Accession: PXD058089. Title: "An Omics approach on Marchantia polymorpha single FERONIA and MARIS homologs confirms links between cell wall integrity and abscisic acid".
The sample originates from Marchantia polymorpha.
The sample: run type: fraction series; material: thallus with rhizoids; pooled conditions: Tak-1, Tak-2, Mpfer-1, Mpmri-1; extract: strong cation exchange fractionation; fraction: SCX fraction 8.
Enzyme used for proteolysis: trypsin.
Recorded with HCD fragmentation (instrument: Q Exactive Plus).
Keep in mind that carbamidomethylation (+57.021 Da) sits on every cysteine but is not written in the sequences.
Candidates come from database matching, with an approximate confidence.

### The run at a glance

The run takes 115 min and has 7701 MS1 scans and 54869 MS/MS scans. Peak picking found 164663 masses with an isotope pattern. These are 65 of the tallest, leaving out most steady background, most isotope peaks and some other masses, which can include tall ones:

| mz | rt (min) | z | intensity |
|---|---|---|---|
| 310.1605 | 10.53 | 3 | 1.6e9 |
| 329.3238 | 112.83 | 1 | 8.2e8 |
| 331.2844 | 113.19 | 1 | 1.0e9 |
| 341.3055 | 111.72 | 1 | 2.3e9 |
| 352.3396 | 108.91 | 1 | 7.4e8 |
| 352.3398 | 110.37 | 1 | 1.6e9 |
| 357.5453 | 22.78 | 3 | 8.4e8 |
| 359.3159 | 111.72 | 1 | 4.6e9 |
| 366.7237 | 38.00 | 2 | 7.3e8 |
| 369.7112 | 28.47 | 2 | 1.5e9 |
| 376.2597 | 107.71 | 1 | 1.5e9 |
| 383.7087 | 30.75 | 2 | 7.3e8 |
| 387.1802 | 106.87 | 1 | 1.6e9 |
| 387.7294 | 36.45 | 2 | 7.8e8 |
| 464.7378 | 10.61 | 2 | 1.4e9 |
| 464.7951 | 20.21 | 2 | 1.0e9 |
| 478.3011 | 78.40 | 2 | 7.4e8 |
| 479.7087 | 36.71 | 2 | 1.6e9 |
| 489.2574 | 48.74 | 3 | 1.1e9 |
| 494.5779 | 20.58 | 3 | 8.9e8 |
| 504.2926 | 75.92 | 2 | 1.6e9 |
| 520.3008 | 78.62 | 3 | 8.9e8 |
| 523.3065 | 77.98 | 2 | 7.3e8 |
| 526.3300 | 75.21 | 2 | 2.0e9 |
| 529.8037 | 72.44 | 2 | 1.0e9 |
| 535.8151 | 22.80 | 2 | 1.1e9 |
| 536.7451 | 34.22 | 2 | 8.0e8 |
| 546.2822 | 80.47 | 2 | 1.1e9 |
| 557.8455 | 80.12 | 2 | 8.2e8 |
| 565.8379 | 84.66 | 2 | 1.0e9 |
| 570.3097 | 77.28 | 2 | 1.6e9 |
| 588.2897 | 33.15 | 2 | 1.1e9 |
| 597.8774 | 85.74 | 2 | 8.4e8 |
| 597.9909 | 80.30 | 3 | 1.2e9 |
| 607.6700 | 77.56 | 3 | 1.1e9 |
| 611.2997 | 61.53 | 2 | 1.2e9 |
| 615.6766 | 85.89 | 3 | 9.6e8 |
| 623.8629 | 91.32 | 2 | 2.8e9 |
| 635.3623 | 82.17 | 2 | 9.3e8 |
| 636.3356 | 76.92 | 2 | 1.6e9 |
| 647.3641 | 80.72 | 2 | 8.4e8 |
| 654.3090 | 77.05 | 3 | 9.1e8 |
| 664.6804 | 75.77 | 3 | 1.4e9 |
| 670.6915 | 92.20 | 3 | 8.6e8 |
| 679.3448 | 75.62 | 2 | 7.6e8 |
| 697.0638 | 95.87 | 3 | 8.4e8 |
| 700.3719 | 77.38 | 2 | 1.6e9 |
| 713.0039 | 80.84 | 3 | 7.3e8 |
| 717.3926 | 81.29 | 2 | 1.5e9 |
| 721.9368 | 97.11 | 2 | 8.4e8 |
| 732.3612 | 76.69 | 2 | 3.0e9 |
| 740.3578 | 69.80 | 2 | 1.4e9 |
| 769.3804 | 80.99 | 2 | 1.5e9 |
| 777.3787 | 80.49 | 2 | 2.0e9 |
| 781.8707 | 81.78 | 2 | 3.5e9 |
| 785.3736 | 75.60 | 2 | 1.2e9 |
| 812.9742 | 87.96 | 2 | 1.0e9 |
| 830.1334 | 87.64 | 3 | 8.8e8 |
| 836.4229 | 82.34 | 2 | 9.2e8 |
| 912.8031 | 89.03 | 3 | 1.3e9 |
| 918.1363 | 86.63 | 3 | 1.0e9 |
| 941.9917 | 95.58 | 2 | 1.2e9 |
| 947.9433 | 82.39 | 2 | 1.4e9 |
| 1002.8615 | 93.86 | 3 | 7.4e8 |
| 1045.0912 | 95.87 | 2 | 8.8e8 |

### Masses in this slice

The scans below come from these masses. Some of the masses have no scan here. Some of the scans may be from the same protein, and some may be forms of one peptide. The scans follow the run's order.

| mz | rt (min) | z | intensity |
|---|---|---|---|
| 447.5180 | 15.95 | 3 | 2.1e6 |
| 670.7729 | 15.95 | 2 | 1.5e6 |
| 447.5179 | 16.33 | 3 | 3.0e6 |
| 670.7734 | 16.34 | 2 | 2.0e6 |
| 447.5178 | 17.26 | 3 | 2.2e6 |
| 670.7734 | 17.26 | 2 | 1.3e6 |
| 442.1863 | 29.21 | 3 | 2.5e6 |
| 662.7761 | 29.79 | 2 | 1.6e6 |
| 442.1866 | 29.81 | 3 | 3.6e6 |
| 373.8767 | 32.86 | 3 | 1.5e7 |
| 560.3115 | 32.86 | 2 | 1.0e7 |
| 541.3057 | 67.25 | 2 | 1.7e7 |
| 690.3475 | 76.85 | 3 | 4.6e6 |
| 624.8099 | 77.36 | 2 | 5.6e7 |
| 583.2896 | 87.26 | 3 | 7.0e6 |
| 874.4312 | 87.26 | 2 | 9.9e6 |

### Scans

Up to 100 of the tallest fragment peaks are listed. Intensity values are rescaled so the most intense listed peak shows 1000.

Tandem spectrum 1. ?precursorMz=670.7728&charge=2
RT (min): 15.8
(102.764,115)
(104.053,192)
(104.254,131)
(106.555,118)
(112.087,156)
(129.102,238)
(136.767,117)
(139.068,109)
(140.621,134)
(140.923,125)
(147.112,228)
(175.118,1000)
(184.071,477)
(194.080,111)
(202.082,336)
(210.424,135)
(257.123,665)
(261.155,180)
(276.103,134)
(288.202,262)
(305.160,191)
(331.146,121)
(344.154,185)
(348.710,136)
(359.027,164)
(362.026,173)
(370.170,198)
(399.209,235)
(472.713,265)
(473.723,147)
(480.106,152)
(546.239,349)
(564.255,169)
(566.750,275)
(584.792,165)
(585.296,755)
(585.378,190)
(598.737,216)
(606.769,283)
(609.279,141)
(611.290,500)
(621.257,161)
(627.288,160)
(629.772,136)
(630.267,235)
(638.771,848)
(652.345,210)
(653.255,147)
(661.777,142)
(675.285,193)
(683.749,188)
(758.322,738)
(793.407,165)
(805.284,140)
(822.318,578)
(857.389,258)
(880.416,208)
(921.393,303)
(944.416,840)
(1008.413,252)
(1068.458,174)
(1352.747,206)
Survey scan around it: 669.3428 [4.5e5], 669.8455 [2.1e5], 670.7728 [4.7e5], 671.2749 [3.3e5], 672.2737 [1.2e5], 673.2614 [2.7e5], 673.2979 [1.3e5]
Leading candidate: GSGMSVM[Oxidation]EM[Oxidation]SHR, 99%
Fragment assignments: 175.118 (y_1+) | 638.771 (parent-CH4SO++) | 944.416 (y_8-CH4SO+) | 758.322 (y_6-CH4SO+) | 822.318 (y_6+) | 611.290 (y_5-CH4SO+) | 184.071 (b_3-H2O+) | 546.239 (y_4+) | 202.082 (b_3+) | 921.393 (y_7+) | 857.389 (y_7-CH4SO+) | 1008.413 (y_8+) | 399.209 (y_3+) | 598.737 (y_10++) | 675.285 (y_5+) | 104.053 (imm. M) | 112.087 (imm. R-NH3) | 661.777 (parent-H2O++) | 805.284 (y_6-NH3+)

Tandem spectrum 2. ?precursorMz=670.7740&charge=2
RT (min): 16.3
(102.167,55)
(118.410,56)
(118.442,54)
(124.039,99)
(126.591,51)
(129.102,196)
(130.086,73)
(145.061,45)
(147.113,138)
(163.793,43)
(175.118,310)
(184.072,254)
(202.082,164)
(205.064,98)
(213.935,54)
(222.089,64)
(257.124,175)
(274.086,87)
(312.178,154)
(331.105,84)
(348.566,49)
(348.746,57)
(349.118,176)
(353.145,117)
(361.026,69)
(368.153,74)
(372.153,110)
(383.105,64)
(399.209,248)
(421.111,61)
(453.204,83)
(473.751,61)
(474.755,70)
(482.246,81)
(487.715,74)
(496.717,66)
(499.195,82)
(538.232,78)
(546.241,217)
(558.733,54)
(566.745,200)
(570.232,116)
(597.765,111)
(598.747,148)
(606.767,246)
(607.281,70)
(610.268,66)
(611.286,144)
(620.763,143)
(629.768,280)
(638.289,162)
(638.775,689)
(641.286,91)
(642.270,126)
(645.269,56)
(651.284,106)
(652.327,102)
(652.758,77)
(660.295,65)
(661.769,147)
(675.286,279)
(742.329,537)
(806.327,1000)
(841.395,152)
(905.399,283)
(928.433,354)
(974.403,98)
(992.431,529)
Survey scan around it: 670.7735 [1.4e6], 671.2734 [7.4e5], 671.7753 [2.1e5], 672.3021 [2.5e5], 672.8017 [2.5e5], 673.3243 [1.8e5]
Same precursor as scan 1. A modification may sit on another residue here, which would move the fragments between the two sites. Shared peaks include that scan's b_3+, y_1+, y_3+, y_4+, y_5+ and y_10++.
Leading candidate: GSGM[Oxidation]SVMEM[Oxidation]SHR, 98%
Fragment assignments: 806.327 (y_6+) | 638.775 (parent-CH4SO++) | 742.329 (y_6-CH4SO+) | 992.431 (y_8+) | 928.433 (y_8-CH4SO+) | 175.118 (y_1+) | 905.399 (y_7+) | 675.286 (y_5+) | 184.072 (b_3-H2O+) | 399.209 (y_3+) | 546.241 (y_4+) | 566.745 (y_10-CH4SO++) | 349.118 (b_4+) | 202.082 (b_3+) | 312.178 (y_2+) | 841.395 (y_7-CH4SO+) | 598.747 (y_10++) | 661.769 (parent-H2O++) | 611.286 (y_5-CH4SO+) | 642.270 (y_11++) | 570.232 (y_9++) | 372.153 (b_5-CH4SO+) | 205.064 (internal GM[Oxidation]) | 331.105 (b_4-H2O+) | 453.204 (y_7++) | 482.246 (y_4-CH4SO+) | 487.715 (y_8-H2O++) | 496.717 (y_8++) | 145.061 (b_2+)

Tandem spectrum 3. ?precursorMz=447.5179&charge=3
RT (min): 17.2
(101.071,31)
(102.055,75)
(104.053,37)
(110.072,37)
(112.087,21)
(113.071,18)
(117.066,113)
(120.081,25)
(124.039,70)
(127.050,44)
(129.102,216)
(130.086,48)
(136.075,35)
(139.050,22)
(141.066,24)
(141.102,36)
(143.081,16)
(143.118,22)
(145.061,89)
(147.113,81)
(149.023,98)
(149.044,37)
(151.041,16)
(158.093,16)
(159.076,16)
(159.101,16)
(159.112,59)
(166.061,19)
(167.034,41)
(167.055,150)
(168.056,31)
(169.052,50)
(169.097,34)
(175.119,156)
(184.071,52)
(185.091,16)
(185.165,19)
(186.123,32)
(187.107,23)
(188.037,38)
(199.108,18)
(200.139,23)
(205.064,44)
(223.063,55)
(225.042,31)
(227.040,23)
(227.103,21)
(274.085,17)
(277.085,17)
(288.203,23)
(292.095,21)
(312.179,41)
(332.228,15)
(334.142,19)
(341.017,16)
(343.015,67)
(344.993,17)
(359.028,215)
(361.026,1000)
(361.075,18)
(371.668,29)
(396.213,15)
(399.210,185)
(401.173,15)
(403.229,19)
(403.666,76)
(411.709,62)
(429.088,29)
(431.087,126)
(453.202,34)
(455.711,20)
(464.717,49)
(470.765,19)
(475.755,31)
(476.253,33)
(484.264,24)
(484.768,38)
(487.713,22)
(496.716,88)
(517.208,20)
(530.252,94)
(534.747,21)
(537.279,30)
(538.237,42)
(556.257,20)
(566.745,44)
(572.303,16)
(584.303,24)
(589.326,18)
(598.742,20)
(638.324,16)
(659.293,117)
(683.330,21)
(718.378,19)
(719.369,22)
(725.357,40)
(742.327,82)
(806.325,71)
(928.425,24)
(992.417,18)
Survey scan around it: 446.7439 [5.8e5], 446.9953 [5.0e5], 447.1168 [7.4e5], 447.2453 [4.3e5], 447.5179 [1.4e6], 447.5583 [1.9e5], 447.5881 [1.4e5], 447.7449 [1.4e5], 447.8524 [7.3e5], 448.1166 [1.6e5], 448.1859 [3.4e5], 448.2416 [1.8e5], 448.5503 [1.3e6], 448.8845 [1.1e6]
The same neutral mass as scan 1, at another charge. A modification may sit on another residue here, which would move the fragments between the two sites. Recurring here: that scan's y_1+, y_3+ and y_10++.
Leading candidate: GSGM[Oxidation]SVM[Oxidation]EMSHR, 99%
Fragment assignments: 399.210 (y_3+) | 175.119 (y_1+) | 659.293 (y_5+) | 117.066 (a_2+) | 530.252 (y_4+) | 145.061 (b_2+) | 496.716 (y_8++) | 742.327 (y_6-CH4SO+) | 403.666 (y_6++) | 102.055 (imm. E) | 806.325 (y_6+) | 184.071 (b_3-H2O+) | 464.717 (y_8-CH4SO++) | 566.745 (y_10-CH4SO++) | 127.050 (b_2-H2O+) | 312.179 (y_2+) | 104.053 (imm. M) | 110.072 (imm. H) | 453.202 (y_7++) | 371.668 (y_6-CH4SO++) | 928.425 (y_8-CH4SO+) | 487.713 (y_8-H2O++) | 292.095 (internal SGM[Oxidation]) | 112.087 (imm. R-NH3) | 598.742 (y_10++) | 517.208 (b_6-H2O+) | 334.142 (internal M[Oxidation]SV) | 992.417 (y_8+) | 274.085 (internal SGM[Oxidation]-H2O) | 158.093 (y_1-NH3+)

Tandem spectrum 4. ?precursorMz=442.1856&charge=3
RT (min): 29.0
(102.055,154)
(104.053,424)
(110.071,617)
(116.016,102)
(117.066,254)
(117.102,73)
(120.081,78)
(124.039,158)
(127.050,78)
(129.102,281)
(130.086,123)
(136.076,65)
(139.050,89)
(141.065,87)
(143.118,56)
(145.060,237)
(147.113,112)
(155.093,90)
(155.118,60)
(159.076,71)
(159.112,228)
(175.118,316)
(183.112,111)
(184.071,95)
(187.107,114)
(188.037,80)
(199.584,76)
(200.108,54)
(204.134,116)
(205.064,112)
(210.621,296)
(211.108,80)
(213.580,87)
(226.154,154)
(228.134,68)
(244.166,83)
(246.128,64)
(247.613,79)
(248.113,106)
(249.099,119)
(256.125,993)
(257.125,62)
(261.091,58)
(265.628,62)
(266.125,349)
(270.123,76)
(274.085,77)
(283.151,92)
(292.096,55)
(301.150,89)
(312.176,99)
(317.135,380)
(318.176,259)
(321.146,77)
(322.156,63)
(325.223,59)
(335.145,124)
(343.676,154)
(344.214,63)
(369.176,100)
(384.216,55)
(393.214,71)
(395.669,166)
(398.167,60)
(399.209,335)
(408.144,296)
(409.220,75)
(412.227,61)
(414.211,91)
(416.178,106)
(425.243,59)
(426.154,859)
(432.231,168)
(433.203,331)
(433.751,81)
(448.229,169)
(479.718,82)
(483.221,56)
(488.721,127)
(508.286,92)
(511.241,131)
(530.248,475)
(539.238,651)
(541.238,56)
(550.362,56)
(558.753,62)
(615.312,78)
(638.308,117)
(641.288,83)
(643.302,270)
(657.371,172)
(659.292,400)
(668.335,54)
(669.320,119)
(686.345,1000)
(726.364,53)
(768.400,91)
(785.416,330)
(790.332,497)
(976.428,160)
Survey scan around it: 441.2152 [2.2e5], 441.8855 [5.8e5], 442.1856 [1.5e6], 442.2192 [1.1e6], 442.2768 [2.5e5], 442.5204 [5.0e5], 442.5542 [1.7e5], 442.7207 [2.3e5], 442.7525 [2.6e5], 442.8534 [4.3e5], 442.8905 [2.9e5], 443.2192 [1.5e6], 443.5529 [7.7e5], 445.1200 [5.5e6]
Against scan 1, the neutral mass is about 16.00 Da lighter. Recurring here: that scan's y_1+ and y_3+. Moved by the same mass: that scan's y_4+ to 530.248, y_5+ to 659.292.
Leading candidate: GSGM[Oxidation]SVMEMSHR, 99%
Fragment assignments: 110.071 (imm. H) | 790.332 (y_6+) | 530.248 (y_4+) | 104.053 (imm. M) | 659.292 (y_5+) | 399.209 (y_3+) | 175.118 (y_1+) | 117.066 (a_2+) | 145.060 (b_2+) | 395.669 (y_6++) | 976.428 (y_8+) | 102.055 (imm. E) | 488.721 (y_8++) | 312.176 (y_2+) | 184.071 (b_3-H2O+) | 479.718 (y_8-H2O++) | 127.050 (b_2-H2O+) | 321.146 (y_5-H2O++) | 274.085 (internal SGM[Oxidation]-H2O) | 265.628 (y_4++) | 292.096 (internal SGM[Oxidation]) | 200.108 (y_3++)

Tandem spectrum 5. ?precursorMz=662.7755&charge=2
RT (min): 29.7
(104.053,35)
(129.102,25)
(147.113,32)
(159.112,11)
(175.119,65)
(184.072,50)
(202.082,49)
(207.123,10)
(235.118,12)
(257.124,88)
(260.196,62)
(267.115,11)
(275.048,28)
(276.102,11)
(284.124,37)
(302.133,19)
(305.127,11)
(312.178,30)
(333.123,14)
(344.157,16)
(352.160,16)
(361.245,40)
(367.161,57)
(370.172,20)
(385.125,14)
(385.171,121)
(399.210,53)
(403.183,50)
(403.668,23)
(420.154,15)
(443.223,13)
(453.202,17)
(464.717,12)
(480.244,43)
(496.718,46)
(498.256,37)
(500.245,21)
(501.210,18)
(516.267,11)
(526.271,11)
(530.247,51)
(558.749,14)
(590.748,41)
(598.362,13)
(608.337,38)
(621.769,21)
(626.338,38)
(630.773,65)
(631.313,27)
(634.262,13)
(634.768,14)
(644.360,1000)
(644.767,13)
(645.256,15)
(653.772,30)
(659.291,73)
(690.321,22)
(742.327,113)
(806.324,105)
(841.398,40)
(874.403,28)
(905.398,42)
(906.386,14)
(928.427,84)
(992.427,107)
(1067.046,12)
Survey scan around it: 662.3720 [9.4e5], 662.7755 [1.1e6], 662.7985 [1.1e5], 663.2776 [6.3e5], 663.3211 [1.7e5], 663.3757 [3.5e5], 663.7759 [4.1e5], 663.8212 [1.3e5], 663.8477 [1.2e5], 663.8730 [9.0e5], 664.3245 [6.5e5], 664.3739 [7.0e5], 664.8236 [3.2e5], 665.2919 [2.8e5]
Same neutral mass as scan 4, at another charge. A modification may sit on another residue here, which would move the fragments between the two sites. Recurring here: that scan's y_1+, y_2+, y_3+, y_4+ and y_5+.
Leading candidate: GSGMSVM[Oxidation]EMSHR, 99%
Fragment assignments: 742.327 (y_6-CH4SO+) | 992.427 (y_8+) | 806.324 (y_6+) | 928.427 (y_8-CH4SO+) | 659.291 (y_5+) | 175.119 (y_1+) | 630.773 (parent-CH4SO++) | 399.210 (y_3+) | 530.247 (y_4+) | 184.072 (b_3-H2O+) | 202.082 (b_3+) | 496.718 (y_8++) | 905.398 (y_7+) | 590.748 (y_10++) | 841.398 (y_7-CH4SO+) | 104.053 (imm. M) | 312.178 (y_2+) | 653.772 (parent-H2O++) | 403.668 (y_6++) | 501.210 (b_6-H2O+) | 453.202 (y_7++) | 420.154 (b_5+) | 634.768 (y_11++ isotope) | 558.749 (y_10-CH4SO++) | 333.123 (b_4+) | 634.262 (y_11++) | 464.717 (y_8-CH4SO++) | 305.127 (a_4+) | 276.102 (internal SGM)

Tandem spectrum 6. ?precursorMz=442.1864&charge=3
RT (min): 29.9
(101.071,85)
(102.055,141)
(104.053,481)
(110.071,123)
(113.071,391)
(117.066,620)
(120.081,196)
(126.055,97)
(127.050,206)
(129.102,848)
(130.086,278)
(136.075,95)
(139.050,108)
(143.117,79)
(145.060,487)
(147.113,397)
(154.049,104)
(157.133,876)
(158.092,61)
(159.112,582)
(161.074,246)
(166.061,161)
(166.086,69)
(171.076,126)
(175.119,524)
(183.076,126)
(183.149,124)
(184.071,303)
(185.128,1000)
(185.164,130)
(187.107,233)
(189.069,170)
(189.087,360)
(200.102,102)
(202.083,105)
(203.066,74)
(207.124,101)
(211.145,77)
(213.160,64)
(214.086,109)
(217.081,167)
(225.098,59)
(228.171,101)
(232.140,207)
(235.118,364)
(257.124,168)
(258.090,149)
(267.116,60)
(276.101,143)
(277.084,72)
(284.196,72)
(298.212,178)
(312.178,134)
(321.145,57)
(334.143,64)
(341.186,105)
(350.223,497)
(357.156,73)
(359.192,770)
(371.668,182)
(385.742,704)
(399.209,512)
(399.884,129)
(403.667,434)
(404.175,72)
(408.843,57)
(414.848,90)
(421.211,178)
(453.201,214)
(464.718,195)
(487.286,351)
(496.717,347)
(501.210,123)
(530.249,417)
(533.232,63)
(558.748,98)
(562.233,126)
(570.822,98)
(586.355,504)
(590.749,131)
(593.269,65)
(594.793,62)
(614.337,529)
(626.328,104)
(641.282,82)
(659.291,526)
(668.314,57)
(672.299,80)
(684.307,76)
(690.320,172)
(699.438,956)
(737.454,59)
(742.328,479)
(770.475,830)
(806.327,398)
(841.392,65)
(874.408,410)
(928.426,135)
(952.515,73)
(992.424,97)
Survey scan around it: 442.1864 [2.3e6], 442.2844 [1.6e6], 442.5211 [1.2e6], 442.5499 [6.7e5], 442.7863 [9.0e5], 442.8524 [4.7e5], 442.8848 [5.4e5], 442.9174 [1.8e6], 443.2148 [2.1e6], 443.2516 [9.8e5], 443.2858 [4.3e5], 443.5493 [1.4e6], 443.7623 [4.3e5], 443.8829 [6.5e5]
The same neutral mass as scan 5, at another charge and at about the same time. Shared peaks include scan 5's y_4+, y_5+, y_6+, y_6++, y_7++, y_8+, y_8++ and y_10++.
Leading candidate: GSGMSVM[Oxidation]EMSHR, 99%
Fragment assignments: 117.066 (a_2+) | 659.291 (y_5+) | 175.119 (y_1+) | 399.209 (y_3+) | 145.060 (b_2+) | 104.053 (imm. M) | 742.328 (y_6-CH4SO+) | 403.667 (y_6++) | 530.249 (y_4+) | 806.327 (y_6+) | 496.717 (y_8++) | 184.071 (b_3-H2O+) | 453.201 (y_7++) | 127.050 (b_2-H2O+) | 464.718 (y_8-CH4SO++) | 371.668 (y_6-CH4SO++) | 258.090 (internal SGM-H2O) | 276.101 (internal SGM) | 102.055 (imm. E) | 928.426 (y_8-CH4SO+) | 312.178 (y_2+) | 590.749 (y_10++) | 562.233 (y_9++) | 110.071 (imm. H) | 501.210 (b_6-H2O+) | 202.083 (b_3+) | 558.748 (y_10-CH4SO++) | 992.424 (y_8+) | 641.282 (y_5-H2O+) | 841.392 (y_7-CH4SO+) | 334.143 (internal SVM[Oxidation]) | 158.092 (y_1-NH3+) | 321.145 (y_5-H2O++)
Probably co-isolated: IALVKPDK (2+, m/z 442.28): 147.113 (y_1+) | 185.128 (b_2+) | 298.212 (b_3+) | 359.192 (y_3+) | 487.286 (y_4+) | 586.355 (y_5+) | 699.438 (y_6+) | 737.454 (b_7+) | 770.475 (y_7+)

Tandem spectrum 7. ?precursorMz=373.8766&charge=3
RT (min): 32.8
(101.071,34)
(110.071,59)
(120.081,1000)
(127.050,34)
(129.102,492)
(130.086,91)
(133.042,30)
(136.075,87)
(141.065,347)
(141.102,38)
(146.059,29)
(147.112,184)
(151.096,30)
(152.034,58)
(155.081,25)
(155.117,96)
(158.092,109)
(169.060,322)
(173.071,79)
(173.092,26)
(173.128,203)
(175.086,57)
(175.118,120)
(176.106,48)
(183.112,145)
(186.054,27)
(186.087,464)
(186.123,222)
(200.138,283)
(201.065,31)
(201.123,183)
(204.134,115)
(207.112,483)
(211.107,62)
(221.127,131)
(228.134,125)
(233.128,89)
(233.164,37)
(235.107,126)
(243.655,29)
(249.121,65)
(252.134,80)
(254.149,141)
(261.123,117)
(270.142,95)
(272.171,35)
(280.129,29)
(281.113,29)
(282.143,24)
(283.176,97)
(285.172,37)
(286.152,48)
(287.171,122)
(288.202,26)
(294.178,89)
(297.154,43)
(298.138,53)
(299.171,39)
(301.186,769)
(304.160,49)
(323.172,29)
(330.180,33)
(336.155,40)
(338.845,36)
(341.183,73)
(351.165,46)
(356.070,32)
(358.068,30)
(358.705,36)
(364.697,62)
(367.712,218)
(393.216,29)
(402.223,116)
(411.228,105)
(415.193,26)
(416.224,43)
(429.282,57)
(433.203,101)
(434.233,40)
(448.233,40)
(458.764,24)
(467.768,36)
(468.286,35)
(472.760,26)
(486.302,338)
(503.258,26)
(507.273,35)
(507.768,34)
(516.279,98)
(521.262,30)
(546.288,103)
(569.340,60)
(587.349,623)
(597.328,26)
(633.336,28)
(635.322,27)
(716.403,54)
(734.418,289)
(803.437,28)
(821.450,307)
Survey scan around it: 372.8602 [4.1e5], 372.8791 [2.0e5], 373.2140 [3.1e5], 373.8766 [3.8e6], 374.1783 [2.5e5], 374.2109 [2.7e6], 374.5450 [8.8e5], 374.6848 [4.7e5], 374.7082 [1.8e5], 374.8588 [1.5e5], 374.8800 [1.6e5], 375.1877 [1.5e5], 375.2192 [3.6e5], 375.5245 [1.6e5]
Leading candidate: ANLSFTGKPGK, 99%
Fragment assignments: 120.081 (imm. F) | 301.186 (y_3+) | 587.349 (y_6+) | 129.102 (y_1-H2O+) | 207.112 (internal SF-CO) | 186.087 (b_2+) | 486.302 (y_5+) | 169.060 (b_2-NH3+) | 821.450 (y_8+) | 734.418 (y_7+) | 200.138 (internal NL-CO) | 186.123 (y_2-H2O+) | 367.712 (y_7++) | 173.128 (internal LS-CO) | 147.112 (y_1+) | 201.123 (internal LS) | 183.112 (internal LS-H2O) | 221.127 (internal FT-CO) | 235.107 (internal SF) | 228.134 (internal NL) | 287.171 (internal TGK) | 402.223 (y_8-H2O++) | 204.134 (y_2+) | 158.092 (a_2+) | 411.228 (y_8++) | 516.279 (y_10-NH3++) | 283.176 (y_3-H2O+) | 130.086 (y_1-NH3+) | 294.178 (y_6++) | 249.121 (internal FT) | 569.340 (y_6-H2O+) | 429.282 (y_4+) | 716.403 (y_7-H2O+) | 336.155 (internal SFT) | 299.171 (b_3+) | 285.172 (y_6-H2O++) | 467.768 (y_9++) | 358.705 (y_7-H2O++) | 151.096 (y_3++) | 243.655 (y_5++) | 803.437 (y_8-H2O+) | 155.081 (internal PG) | 458.764 (y_9-H2O++) | 282.143 (b_3-NH3+)

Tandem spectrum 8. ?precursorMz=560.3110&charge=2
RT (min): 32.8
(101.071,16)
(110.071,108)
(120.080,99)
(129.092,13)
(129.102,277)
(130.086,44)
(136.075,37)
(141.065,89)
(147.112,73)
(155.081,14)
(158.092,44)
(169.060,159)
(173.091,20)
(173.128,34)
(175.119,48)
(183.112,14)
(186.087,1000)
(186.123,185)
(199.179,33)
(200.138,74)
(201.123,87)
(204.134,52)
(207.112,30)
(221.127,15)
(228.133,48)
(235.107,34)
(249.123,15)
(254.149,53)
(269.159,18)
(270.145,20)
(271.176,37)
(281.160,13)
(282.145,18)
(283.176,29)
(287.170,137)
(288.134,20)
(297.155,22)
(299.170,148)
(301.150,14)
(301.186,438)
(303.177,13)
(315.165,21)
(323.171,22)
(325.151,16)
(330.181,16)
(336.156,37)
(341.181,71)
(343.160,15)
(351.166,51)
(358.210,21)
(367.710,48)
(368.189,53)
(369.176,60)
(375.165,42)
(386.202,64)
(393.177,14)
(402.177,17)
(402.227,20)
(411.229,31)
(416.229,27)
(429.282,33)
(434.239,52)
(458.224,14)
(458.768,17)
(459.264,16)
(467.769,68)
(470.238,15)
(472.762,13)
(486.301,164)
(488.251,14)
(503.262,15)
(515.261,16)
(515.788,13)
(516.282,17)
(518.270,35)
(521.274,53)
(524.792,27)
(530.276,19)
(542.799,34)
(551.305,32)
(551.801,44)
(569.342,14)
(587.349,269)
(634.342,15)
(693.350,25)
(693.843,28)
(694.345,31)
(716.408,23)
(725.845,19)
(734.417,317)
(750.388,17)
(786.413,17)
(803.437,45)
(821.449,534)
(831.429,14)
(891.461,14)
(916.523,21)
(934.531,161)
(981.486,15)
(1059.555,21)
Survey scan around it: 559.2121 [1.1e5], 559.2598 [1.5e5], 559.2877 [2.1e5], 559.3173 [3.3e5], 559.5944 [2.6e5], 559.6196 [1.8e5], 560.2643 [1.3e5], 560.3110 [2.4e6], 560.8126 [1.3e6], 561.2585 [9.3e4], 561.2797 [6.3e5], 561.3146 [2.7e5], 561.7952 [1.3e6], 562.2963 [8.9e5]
Same neutral mass as scan 7, in a different charge state and at about the same time. Shared peaks include scan 7's y_4+, y_5+, y_6+, y_7+, y_7++, y_8+, y_8++ and y_9++.
Leading candidate: ANLSFTGKPGK, 99%
Fragment assignments: 186.087 (b_2+) | 821.449 (y_8+) | 301.186 (y_3+) | 734.417 (y_7+) | 129.102 (y_1-H2O+) | 587.349 (y_6+) | 186.123 (y_2-H2O+) | 486.301 (y_5+) | 934.531 (y_9+) | 169.060 (b_2-NH3+) | 299.170 (b_3+) | 287.170 (internal TGK) | 120.080 (imm. F) | 201.123 (internal LS) | 200.138 (internal NL-CO) | 147.112 (y_1+) | 467.769 (y_9++) | 386.202 (b_4+) | 369.176 (b_4-NH3+) | 368.189 (b_4-H2O+) | 204.134 (y_2+) | 434.239 (internal FTGK) | 367.710 (y_7++) | 228.133 (internal NL) | 803.437 (y_8-H2O+) | 158.092 (a_2+) | 551.801 (parent-NH3++) | 130.086 (y_1-NH3+) | 336.156 (internal SFT) | 271.176 (a_3+) | 235.107 (internal SF) | 173.128 (internal LS-CO) | 429.282 (y_4+) | 551.305 (parent-H2O++) | 411.229 (y_8++) | 207.112 (internal SF-CO) | 283.176 (y_3-H2O+) | 524.792 (y_10++) | 716.408 (y_7-H2O+) | 297.155 (internal NLS-H2O) | 315.165 (internal NLS) | 916.523 (y_9-H2O+) | 358.210 (a_4+) | 402.227 (y_8-H2O++) | 269.159 (internal TGK-H2O) | 282.145 (b_3-NH3+) | 516.282 (y_10-NH3++) | 458.768 (y_9-H2O++) | 515.261 (b_5-H2O+) | 221.127 (internal FT-CO) | 249.123 (internal FT) | 155.081 (internal PG) | 183.112 (internal LS-H2O) | 393.177 (internal SFTG) | 569.342 (y_6-H2O+) | 281.160 (b_3-H2O+) | 515.788 (y_10-H2O++)

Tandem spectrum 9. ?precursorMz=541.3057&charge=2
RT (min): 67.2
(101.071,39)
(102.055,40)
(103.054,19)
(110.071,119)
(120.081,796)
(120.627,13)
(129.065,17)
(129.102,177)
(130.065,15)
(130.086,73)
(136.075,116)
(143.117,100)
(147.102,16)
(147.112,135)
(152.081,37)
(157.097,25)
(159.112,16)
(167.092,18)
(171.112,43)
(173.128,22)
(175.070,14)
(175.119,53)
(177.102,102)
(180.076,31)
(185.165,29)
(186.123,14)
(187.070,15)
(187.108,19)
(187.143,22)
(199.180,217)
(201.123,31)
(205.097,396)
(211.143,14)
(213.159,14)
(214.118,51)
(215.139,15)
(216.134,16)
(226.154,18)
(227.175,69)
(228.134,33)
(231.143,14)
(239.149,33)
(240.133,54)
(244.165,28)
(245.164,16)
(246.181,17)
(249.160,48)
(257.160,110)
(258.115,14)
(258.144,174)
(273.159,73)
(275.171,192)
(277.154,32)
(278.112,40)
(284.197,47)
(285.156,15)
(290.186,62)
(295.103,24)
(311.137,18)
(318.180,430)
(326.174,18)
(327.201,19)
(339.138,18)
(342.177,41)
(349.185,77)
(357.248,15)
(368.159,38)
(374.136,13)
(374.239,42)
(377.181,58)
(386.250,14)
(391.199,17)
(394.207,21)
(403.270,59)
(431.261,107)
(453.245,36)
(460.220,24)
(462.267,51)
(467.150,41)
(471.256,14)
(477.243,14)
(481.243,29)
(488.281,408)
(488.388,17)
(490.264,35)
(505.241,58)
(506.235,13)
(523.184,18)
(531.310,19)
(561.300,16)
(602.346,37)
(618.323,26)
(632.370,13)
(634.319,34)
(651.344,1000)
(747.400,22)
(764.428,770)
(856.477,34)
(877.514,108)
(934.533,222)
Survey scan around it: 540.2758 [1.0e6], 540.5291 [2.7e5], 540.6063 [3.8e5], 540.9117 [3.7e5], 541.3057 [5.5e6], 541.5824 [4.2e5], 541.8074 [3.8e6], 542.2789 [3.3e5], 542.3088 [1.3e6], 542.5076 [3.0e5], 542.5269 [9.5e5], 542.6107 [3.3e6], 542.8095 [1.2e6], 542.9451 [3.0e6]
Leading candidate: FGIIYGGVQK, 99%
Fragment assignments: 651.344 (b_6+) | 120.081 (imm. F) | 764.428 (y_7+) | 318.180 (b_3+) | 488.281 (y_5+) | 205.097 (b_2+) | 934.533 (y_9+) | 199.180 (internal II-CO) | 275.171 (y_2+) | 129.102 (y_1-H2O+) | 258.144 (y_2-NH3+) | 147.112 (y_1+) | 136.075 (imm. Y) | 257.160 (y_2-H2O+) | 877.514 (y_8+) | 431.261 (b_4+) | 177.102 (a_2+) | 143.117 (internal GI-CO) | 130.086 (y_1-NH3+) | 227.175 (internal II) | 290.186 (a_3+) | 403.270 (a_4+) | 377.181 (internal YGGV) | 214.118 (internal GGV) | 249.160 (internal IY-CO) | 284.197 (internal GII) | 171.112 (internal GI) | 374.239 (y_3+) | 342.177 (internal GGVQ) | 278.112 (internal YGG) | 101.071 (imm. Q) | 634.319 (y_6-NH3+) | 228.134 (internal VQ) | 277.154 (internal IY) | 157.097 (internal GV) | 747.400 (y_7-NH3+) | 326.174 (y_6++) | 391.199 (internal IYGG) | 285.156 (internal GVQ) | 471.256 (y_5-NH3+)

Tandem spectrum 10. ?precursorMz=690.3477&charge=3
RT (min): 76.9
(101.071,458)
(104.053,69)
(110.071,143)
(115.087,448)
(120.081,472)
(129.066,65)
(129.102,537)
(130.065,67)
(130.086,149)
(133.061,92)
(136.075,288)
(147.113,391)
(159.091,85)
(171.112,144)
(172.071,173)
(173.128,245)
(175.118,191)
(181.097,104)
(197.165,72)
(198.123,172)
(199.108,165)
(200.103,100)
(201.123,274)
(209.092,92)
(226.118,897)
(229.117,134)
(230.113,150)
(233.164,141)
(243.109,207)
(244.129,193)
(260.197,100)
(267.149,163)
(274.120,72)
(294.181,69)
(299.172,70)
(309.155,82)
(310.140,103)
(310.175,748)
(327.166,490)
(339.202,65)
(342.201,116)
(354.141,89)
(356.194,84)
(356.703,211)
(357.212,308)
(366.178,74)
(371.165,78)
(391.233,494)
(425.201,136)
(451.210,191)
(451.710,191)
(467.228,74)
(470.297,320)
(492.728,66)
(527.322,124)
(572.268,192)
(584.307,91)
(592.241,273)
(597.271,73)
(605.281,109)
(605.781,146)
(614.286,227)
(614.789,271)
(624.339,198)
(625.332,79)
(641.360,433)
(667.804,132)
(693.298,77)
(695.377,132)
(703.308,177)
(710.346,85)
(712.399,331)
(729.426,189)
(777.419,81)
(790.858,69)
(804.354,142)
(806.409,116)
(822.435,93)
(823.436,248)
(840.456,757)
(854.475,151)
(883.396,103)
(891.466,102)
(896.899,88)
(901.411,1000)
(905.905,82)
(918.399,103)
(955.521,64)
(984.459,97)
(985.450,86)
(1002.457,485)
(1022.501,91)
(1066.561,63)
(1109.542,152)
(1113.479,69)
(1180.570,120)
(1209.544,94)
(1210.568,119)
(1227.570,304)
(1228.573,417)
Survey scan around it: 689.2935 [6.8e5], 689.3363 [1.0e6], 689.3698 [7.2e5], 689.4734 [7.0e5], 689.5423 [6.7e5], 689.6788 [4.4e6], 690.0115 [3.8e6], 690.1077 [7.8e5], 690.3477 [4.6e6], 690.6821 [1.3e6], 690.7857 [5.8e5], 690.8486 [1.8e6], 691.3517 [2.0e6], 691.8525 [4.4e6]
Leading candidate: KDLLGNAQPQTPTMFDYK selected as M+2, 99%
Fragment assignments: 901.411 (y_7+) | 226.118 (b_2-H2O+) | 840.456 (b_8+) | 310.175 (y_2+) | 129.102 (y_1-H2O+) | 327.166 (internal PQT) | 1002.457 (y_8+) | 120.081 (imm. F) | 101.071 (imm. Q) | 641.360 (b_6+) | 1228.573 (y_10+ isotope) | 147.113 (y_1+) | 712.399 (b_7+) | 470.297 (b_4+) | 357.212 (b_3+) | 1227.570 (y_10+) | 136.075 (imm. Y) | 201.123 (internal DL-CO) | 592.241 (internal PTMFD) | 614.789 (y_10++ isotope) | 823.436 (b_8-NH3+) | 614.286 (y_10++) | 356.703 (b_7++) | 243.109 (internal GNA) | 624.339 (b_6-NH3+) | 244.129 (b_2+) | 572.268 (y_4+) | 451.710 (y_7++ isotope) | 451.210 (y_7++) | 703.308 (y_5+) | 172.071 (internal GN) | 199.108 (internal TP) | 230.113 (internal QT) | 130.086 (y_1-NH3+) | 605.781 (y_10-NH3++) | 171.112 (internal LG) | 804.354 (y_6+) | 425.201 (y_3+) | 229.117 (internal DL) | 695.377 (b_7-NH3+) | 527.322 (b_5+) | 342.201 (internal DLL) | 605.281 (y_10-H2O++) | 181.097 (internal TP-H2O) | 883.396 (y_7-H2O+) | 200.103 (internal AQ) | 356.194 (internal LGNA) | 309.155 (internal PQT-H2O) | 371.165 (internal GNAQ) | 104.053 (imm. M) | 1113.479 (y_9-NH3+) | 790.858 (y_14-NH3++) | 492.728 (y_8-H2O++) | 339.202 (b_3-H2O+)

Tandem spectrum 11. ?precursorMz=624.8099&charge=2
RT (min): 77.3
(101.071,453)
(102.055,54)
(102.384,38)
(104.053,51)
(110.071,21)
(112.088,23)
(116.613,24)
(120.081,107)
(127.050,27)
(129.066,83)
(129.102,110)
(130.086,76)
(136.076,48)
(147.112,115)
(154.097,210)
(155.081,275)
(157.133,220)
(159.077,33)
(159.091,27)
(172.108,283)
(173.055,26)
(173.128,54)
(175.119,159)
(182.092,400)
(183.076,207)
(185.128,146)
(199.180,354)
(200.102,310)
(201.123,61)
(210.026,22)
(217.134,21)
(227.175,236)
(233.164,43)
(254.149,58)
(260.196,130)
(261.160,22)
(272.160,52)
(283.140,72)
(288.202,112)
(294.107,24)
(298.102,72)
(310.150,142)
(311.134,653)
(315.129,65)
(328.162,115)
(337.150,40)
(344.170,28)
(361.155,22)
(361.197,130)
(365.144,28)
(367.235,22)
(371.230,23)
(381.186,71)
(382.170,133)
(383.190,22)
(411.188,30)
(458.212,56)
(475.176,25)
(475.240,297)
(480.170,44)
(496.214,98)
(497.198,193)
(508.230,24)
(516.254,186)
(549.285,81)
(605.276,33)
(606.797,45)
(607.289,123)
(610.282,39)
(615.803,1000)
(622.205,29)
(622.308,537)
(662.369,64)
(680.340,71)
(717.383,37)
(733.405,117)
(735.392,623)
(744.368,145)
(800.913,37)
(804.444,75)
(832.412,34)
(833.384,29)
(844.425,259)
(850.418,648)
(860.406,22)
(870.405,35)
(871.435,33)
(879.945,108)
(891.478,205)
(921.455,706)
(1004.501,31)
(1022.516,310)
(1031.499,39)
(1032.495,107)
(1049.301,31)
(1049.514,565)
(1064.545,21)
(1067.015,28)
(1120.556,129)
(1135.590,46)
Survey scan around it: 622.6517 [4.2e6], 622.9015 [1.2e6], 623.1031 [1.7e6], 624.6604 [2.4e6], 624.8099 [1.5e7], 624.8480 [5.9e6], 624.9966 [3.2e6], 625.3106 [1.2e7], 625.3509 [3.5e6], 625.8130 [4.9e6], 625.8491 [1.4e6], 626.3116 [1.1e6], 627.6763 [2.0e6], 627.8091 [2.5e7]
Leading candidate: QAQADLFNWR, 99%
Fragment assignments: 615.803 (parent-H2O++) | 921.455 (y_7+) | 311.134 (b_3-NH3+) | 850.418 (y_6+) | 735.392 (y_5+) | 1049.514 (y_8+) | 622.308 (y_4+) | 101.071 (a_1+) | 182.092 (b_2-H2O+) | 200.102 (b_2+) | 475.240 (y_3+) | 172.108 (a_2+) | 183.076 (b_2-NH3+) | 497.198 (b_5-NH3+) | 516.254 (y_8-H2O++) | 175.119 (y_1+) | 310.150 (b_3-H2O+) | 382.170 (b_4-NH3+) | 361.197 (y_2+) | 1120.556 (y_9+) | 328.162 (b_3+) | 1032.495 (y_8-NH3+) | 120.081 (imm. F) | 496.214 (b_5-H2O+) | 381.186 (b_4-H2O+) | 315.129 (internal QAD) | 458.212 (y_3-NH3+) | 233.164 (internal LF-CO) | 1031.499 (y_8-H2O+) | 610.282 (b_6-NH3+) | 870.405 (b_8-H2O+) | 832.412 (y_6-H2O+) | 605.276 (y_4-NH3+) | 344.170 (y_2-NH3+) | 159.091 (imm. W) | 112.088 (imm. R-NH3) | 261.160 (internal LF)
Probably co-isolated: ILMSAALSSDLK (2+, m/z 624.85): 147.112 (y_1+) | 227.175 (b_2+) | 260.196 (y_2+) | 549.285 (y_5+) | 662.369 (y_6+) | 733.405 (y_7+) | 804.444 (y_8+) | 891.478 (y_9+) | 1022.516 (y_10+)

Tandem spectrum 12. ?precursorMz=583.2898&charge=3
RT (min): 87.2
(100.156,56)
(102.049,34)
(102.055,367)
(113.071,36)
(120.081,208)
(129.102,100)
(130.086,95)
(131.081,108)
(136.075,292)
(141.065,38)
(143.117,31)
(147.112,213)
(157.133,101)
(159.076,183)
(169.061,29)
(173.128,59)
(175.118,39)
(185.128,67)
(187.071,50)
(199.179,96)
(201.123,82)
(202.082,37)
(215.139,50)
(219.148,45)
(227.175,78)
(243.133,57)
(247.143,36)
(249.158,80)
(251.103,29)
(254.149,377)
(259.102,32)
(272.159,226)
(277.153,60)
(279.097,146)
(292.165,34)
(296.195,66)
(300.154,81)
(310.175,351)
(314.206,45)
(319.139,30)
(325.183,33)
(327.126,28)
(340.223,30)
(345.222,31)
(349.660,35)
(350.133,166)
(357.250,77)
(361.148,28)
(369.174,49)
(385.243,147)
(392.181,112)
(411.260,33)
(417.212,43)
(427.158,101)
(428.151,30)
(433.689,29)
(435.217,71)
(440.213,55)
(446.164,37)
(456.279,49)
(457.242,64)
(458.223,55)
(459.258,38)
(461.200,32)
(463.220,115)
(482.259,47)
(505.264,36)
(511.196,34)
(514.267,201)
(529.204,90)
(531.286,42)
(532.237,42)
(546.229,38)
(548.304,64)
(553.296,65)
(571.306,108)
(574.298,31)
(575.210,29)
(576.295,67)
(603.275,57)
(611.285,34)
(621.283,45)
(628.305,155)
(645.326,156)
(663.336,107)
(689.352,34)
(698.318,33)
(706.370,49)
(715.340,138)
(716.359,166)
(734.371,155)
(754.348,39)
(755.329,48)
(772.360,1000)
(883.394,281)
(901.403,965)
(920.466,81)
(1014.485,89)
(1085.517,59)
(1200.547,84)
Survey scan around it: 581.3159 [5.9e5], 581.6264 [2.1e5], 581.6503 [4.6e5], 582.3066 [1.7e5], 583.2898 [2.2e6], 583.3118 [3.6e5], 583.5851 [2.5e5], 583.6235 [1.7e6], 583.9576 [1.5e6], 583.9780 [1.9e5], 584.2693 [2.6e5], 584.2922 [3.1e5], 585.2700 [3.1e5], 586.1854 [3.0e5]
Leading candidate: ASLLYDAIEGSNGFYK, 99%
Fragment assignments: 772.360 (y_7+) | 901.403 (y_8+) | 254.149 (b_3-H2O+) | 102.055 (imm. E) | 310.175 (y_2+) | 136.075 (imm. Y) | 883.394 (y_8-H2O+) | 272.159 (b_3+) | 147.112 (y_1+) | 120.081 (imm. F) | 514.267 (y_4+) | 159.076 (b_2+) | 716.359 (b_7-H2O+) | 350.133 (internal YDA) | 645.326 (b_6-H2O+) | 628.305 (y_5+) | 734.371 (b_7+) | 385.243 (b_4+) | 279.097 (internal YD) | 715.340 (y_6+) | 463.220 (internal LYDA) | 392.181 (internal LYD) | 131.081 (a_2+) | 663.336 (b_6+) | 157.133 (internal AI-CO) | 129.102 (y_1-H2O+) | 199.179 (internal LL-CO) | 130.086 (y_1-NH3+) | 1014.485 (y_9+) | 1200.547 (y_11+) | 201.123 (internal SL) | 300.154 (internal DAI) | 249.158 (internal LY-CO) | 227.175 (internal LL) | 357.250 (a_4+) | 185.128 (internal AI) | 296.195 (internal SLL-H2O) | 457.242 (y_3+) | 548.304 (b_5+) | 277.153 (internal LY) | 173.128 (internal SL-CO) | 1085.517 (y_10+) | 243.133 (internal IE) | 440.213 (y_3-NH3+) | 215.139 (internal IE-CO) | 187.071 (internal DA) | 706.370 (a_7+) | 755.329 (y_7-NH3+) | 314.206 (internal SLL) | 754.348 (y_7-H2O+) | 141.065 (b_2-H2O+) | 202.082 (internal SN) | 505.264 (internal LLYD) | 349.660 (y_6-NH3++) | 611.285 (y_5-NH3+) | 292.165 (y_2-H2O+) | 698.318 (y_6-NH3+) | 259.102 (internal GSN) | 319.139 (internal NGF) | 251.103 (internal YD-CO)

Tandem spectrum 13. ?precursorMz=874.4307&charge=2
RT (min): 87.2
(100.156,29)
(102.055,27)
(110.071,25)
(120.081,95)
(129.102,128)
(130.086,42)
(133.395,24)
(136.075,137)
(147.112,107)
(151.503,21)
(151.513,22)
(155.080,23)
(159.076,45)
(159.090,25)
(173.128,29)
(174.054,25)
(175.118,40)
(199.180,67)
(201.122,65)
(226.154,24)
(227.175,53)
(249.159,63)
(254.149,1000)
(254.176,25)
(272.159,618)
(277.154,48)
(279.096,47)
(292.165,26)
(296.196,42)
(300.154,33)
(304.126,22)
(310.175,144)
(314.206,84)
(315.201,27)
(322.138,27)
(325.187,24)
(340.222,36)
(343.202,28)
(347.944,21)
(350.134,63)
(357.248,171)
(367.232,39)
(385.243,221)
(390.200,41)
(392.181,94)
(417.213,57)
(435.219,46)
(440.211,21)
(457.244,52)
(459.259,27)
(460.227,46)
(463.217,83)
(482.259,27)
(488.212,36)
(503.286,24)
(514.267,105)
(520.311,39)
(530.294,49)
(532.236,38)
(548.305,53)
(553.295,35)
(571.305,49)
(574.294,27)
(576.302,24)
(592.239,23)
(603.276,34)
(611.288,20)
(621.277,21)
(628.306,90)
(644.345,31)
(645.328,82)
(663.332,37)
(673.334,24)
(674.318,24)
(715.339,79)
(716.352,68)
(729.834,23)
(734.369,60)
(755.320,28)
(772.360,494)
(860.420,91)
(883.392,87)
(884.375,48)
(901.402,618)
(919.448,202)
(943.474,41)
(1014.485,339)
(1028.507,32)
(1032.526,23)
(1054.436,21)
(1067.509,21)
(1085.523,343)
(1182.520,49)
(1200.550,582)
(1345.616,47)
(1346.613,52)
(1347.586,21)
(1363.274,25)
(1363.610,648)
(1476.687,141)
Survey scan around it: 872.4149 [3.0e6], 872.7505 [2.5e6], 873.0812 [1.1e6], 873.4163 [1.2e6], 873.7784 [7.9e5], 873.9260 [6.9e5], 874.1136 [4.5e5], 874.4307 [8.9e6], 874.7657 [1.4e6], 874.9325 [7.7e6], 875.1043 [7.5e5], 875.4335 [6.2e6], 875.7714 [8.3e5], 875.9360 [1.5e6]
The same neutral mass as scan 12, at another charge and at about the same time. Recurring here: that scan's y_4+, y_5+, y_6+, y_7+, y_8+, y_9+, y_10+ and y_11+.
Leading candidate: ASLLYDAIEGSNGFYK, 99%
Fragment assignments: 254.149 (b_3-H2O+) | 1363.610 (y_12+) | 272.159 (b_3+) | 901.402 (y_8+) | 1200.550 (y_11+) | 772.360 (y_7+) | 1085.523 (y_10+) | 1014.485 (y_9+) | 385.243 (b_4+) | 357.248 (a_4+) | 310.175 (y_2+) | 1476.687 (y_13+) | 136.075 (imm. Y) | 129.102 (y_1-H2O+) | 147.112 (y_1+) | 514.267 (y_4+) | 120.081 (imm. F) | 392.181 (internal LYD) | 628.306 (y_5+) | 883.392 (y_8-H2O+) | 314.206 (internal SLL) | 463.217 (internal LYDA) | 645.328 (b_6-H2O+) | 715.339 (y_6+) | 716.352 (b_7-H2O+) | 199.180 (internal LL-CO) | 201.122 (internal SL) | 249.159 (internal LY-CO) | 350.134 (internal YDA) | 734.369 (b_7+) | 548.305 (b_5+) | 227.175 (internal LL) | 457.244 (y_3+) | 530.294 (b_5-H2O+) | 277.154 (internal LY) | 884.375 (y_8-NH3+) | 279.096 (internal YD) | 159.076 (b_2+) | 296.196 (internal SLL-H2O) | 130.086 (y_1-NH3+) | 367.232 (b_4-H2O+) | 520.311 (a_5+) | 663.332 (b_6+) | 300.154 (internal DAI) | 173.128 (internal SL-CO) | 102.055 (imm. E) | 292.165 (y_2-H2O+) | 1067.509 (y_10-H2O+)

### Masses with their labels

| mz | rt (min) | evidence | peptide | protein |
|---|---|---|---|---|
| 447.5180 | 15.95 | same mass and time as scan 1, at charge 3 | GSGMSVM[Oxidation]EM[Oxidation]SHR | phosphoserine transaminase (A0A176VZU4) |
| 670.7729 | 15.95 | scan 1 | GSGMSVM[Oxidation]EM[Oxidation]SHR | phosphoserine transaminase (A0A176VZU4) |
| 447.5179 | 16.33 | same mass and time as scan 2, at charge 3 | GSGM[Oxidation]SVMEM[Oxidation]SHR | phosphoserine transaminase (A0A176VZU4) |
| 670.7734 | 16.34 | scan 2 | GSGM[Oxidation]SVMEM[Oxidation]SHR | phosphoserine transaminase (A0A176VZU4) |
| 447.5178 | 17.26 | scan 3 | GSGM[Oxidation]SVM[Oxidation]EMSHR | phosphoserine transaminase (A0A176VZU4) |
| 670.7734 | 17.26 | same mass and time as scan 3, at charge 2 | GSGM[Oxidation]SVM[Oxidation]EMSHR | phosphoserine transaminase (A0A176VZU4) |
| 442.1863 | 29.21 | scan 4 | GSGM[Oxidation]SVMEMSHR | phosphoserine transaminase (A0A176VZU4) |
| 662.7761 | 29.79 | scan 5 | GSGMSVM[Oxidation]EMSHR | phosphoserine transaminase (A0A176VZU4) |
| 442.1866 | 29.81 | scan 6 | GSGMSVM[Oxidation]EMSHR | phosphoserine transaminase (A0A176VZU4) |
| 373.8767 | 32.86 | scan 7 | ANLSFTGKPGK | phosphoserine transaminase (A0A176VZU4) |
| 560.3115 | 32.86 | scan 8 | ANLSFTGKPGK | phosphoserine transaminase (A0A176VZU4) |
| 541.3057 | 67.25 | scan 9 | FGIIYGGVQK | phosphoserine transaminase (A0A176VZU4) |
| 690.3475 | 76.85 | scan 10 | KDLLGNAQPQTPTMFDYK selected as M+2 | phosphoserine transaminase (A0A176VZU4) |
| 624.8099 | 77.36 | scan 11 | QAQADLFNWR | phosphoserine transaminase (A0A176VZU4) |
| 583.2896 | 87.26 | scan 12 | ASLLYDAIEGSNGFYK | phosphoserine transaminase (A0A176VZU4) |
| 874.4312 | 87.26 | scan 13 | ASLLYDAIEGSNGFYK | phosphoserine transaminase (A0A176VZU4) |

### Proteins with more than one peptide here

- Scans 1, 2, 3, 4, 5, 6, 7, 8, 9, 10, 11, 12 and 13: 6 peptides of phosphoserine transaminase (AXG93_4368s2020, A0A176VZU4). These scans cover residues 351-372, 446-456, 517-526, 540-557 and 601-616 of its 692 residues.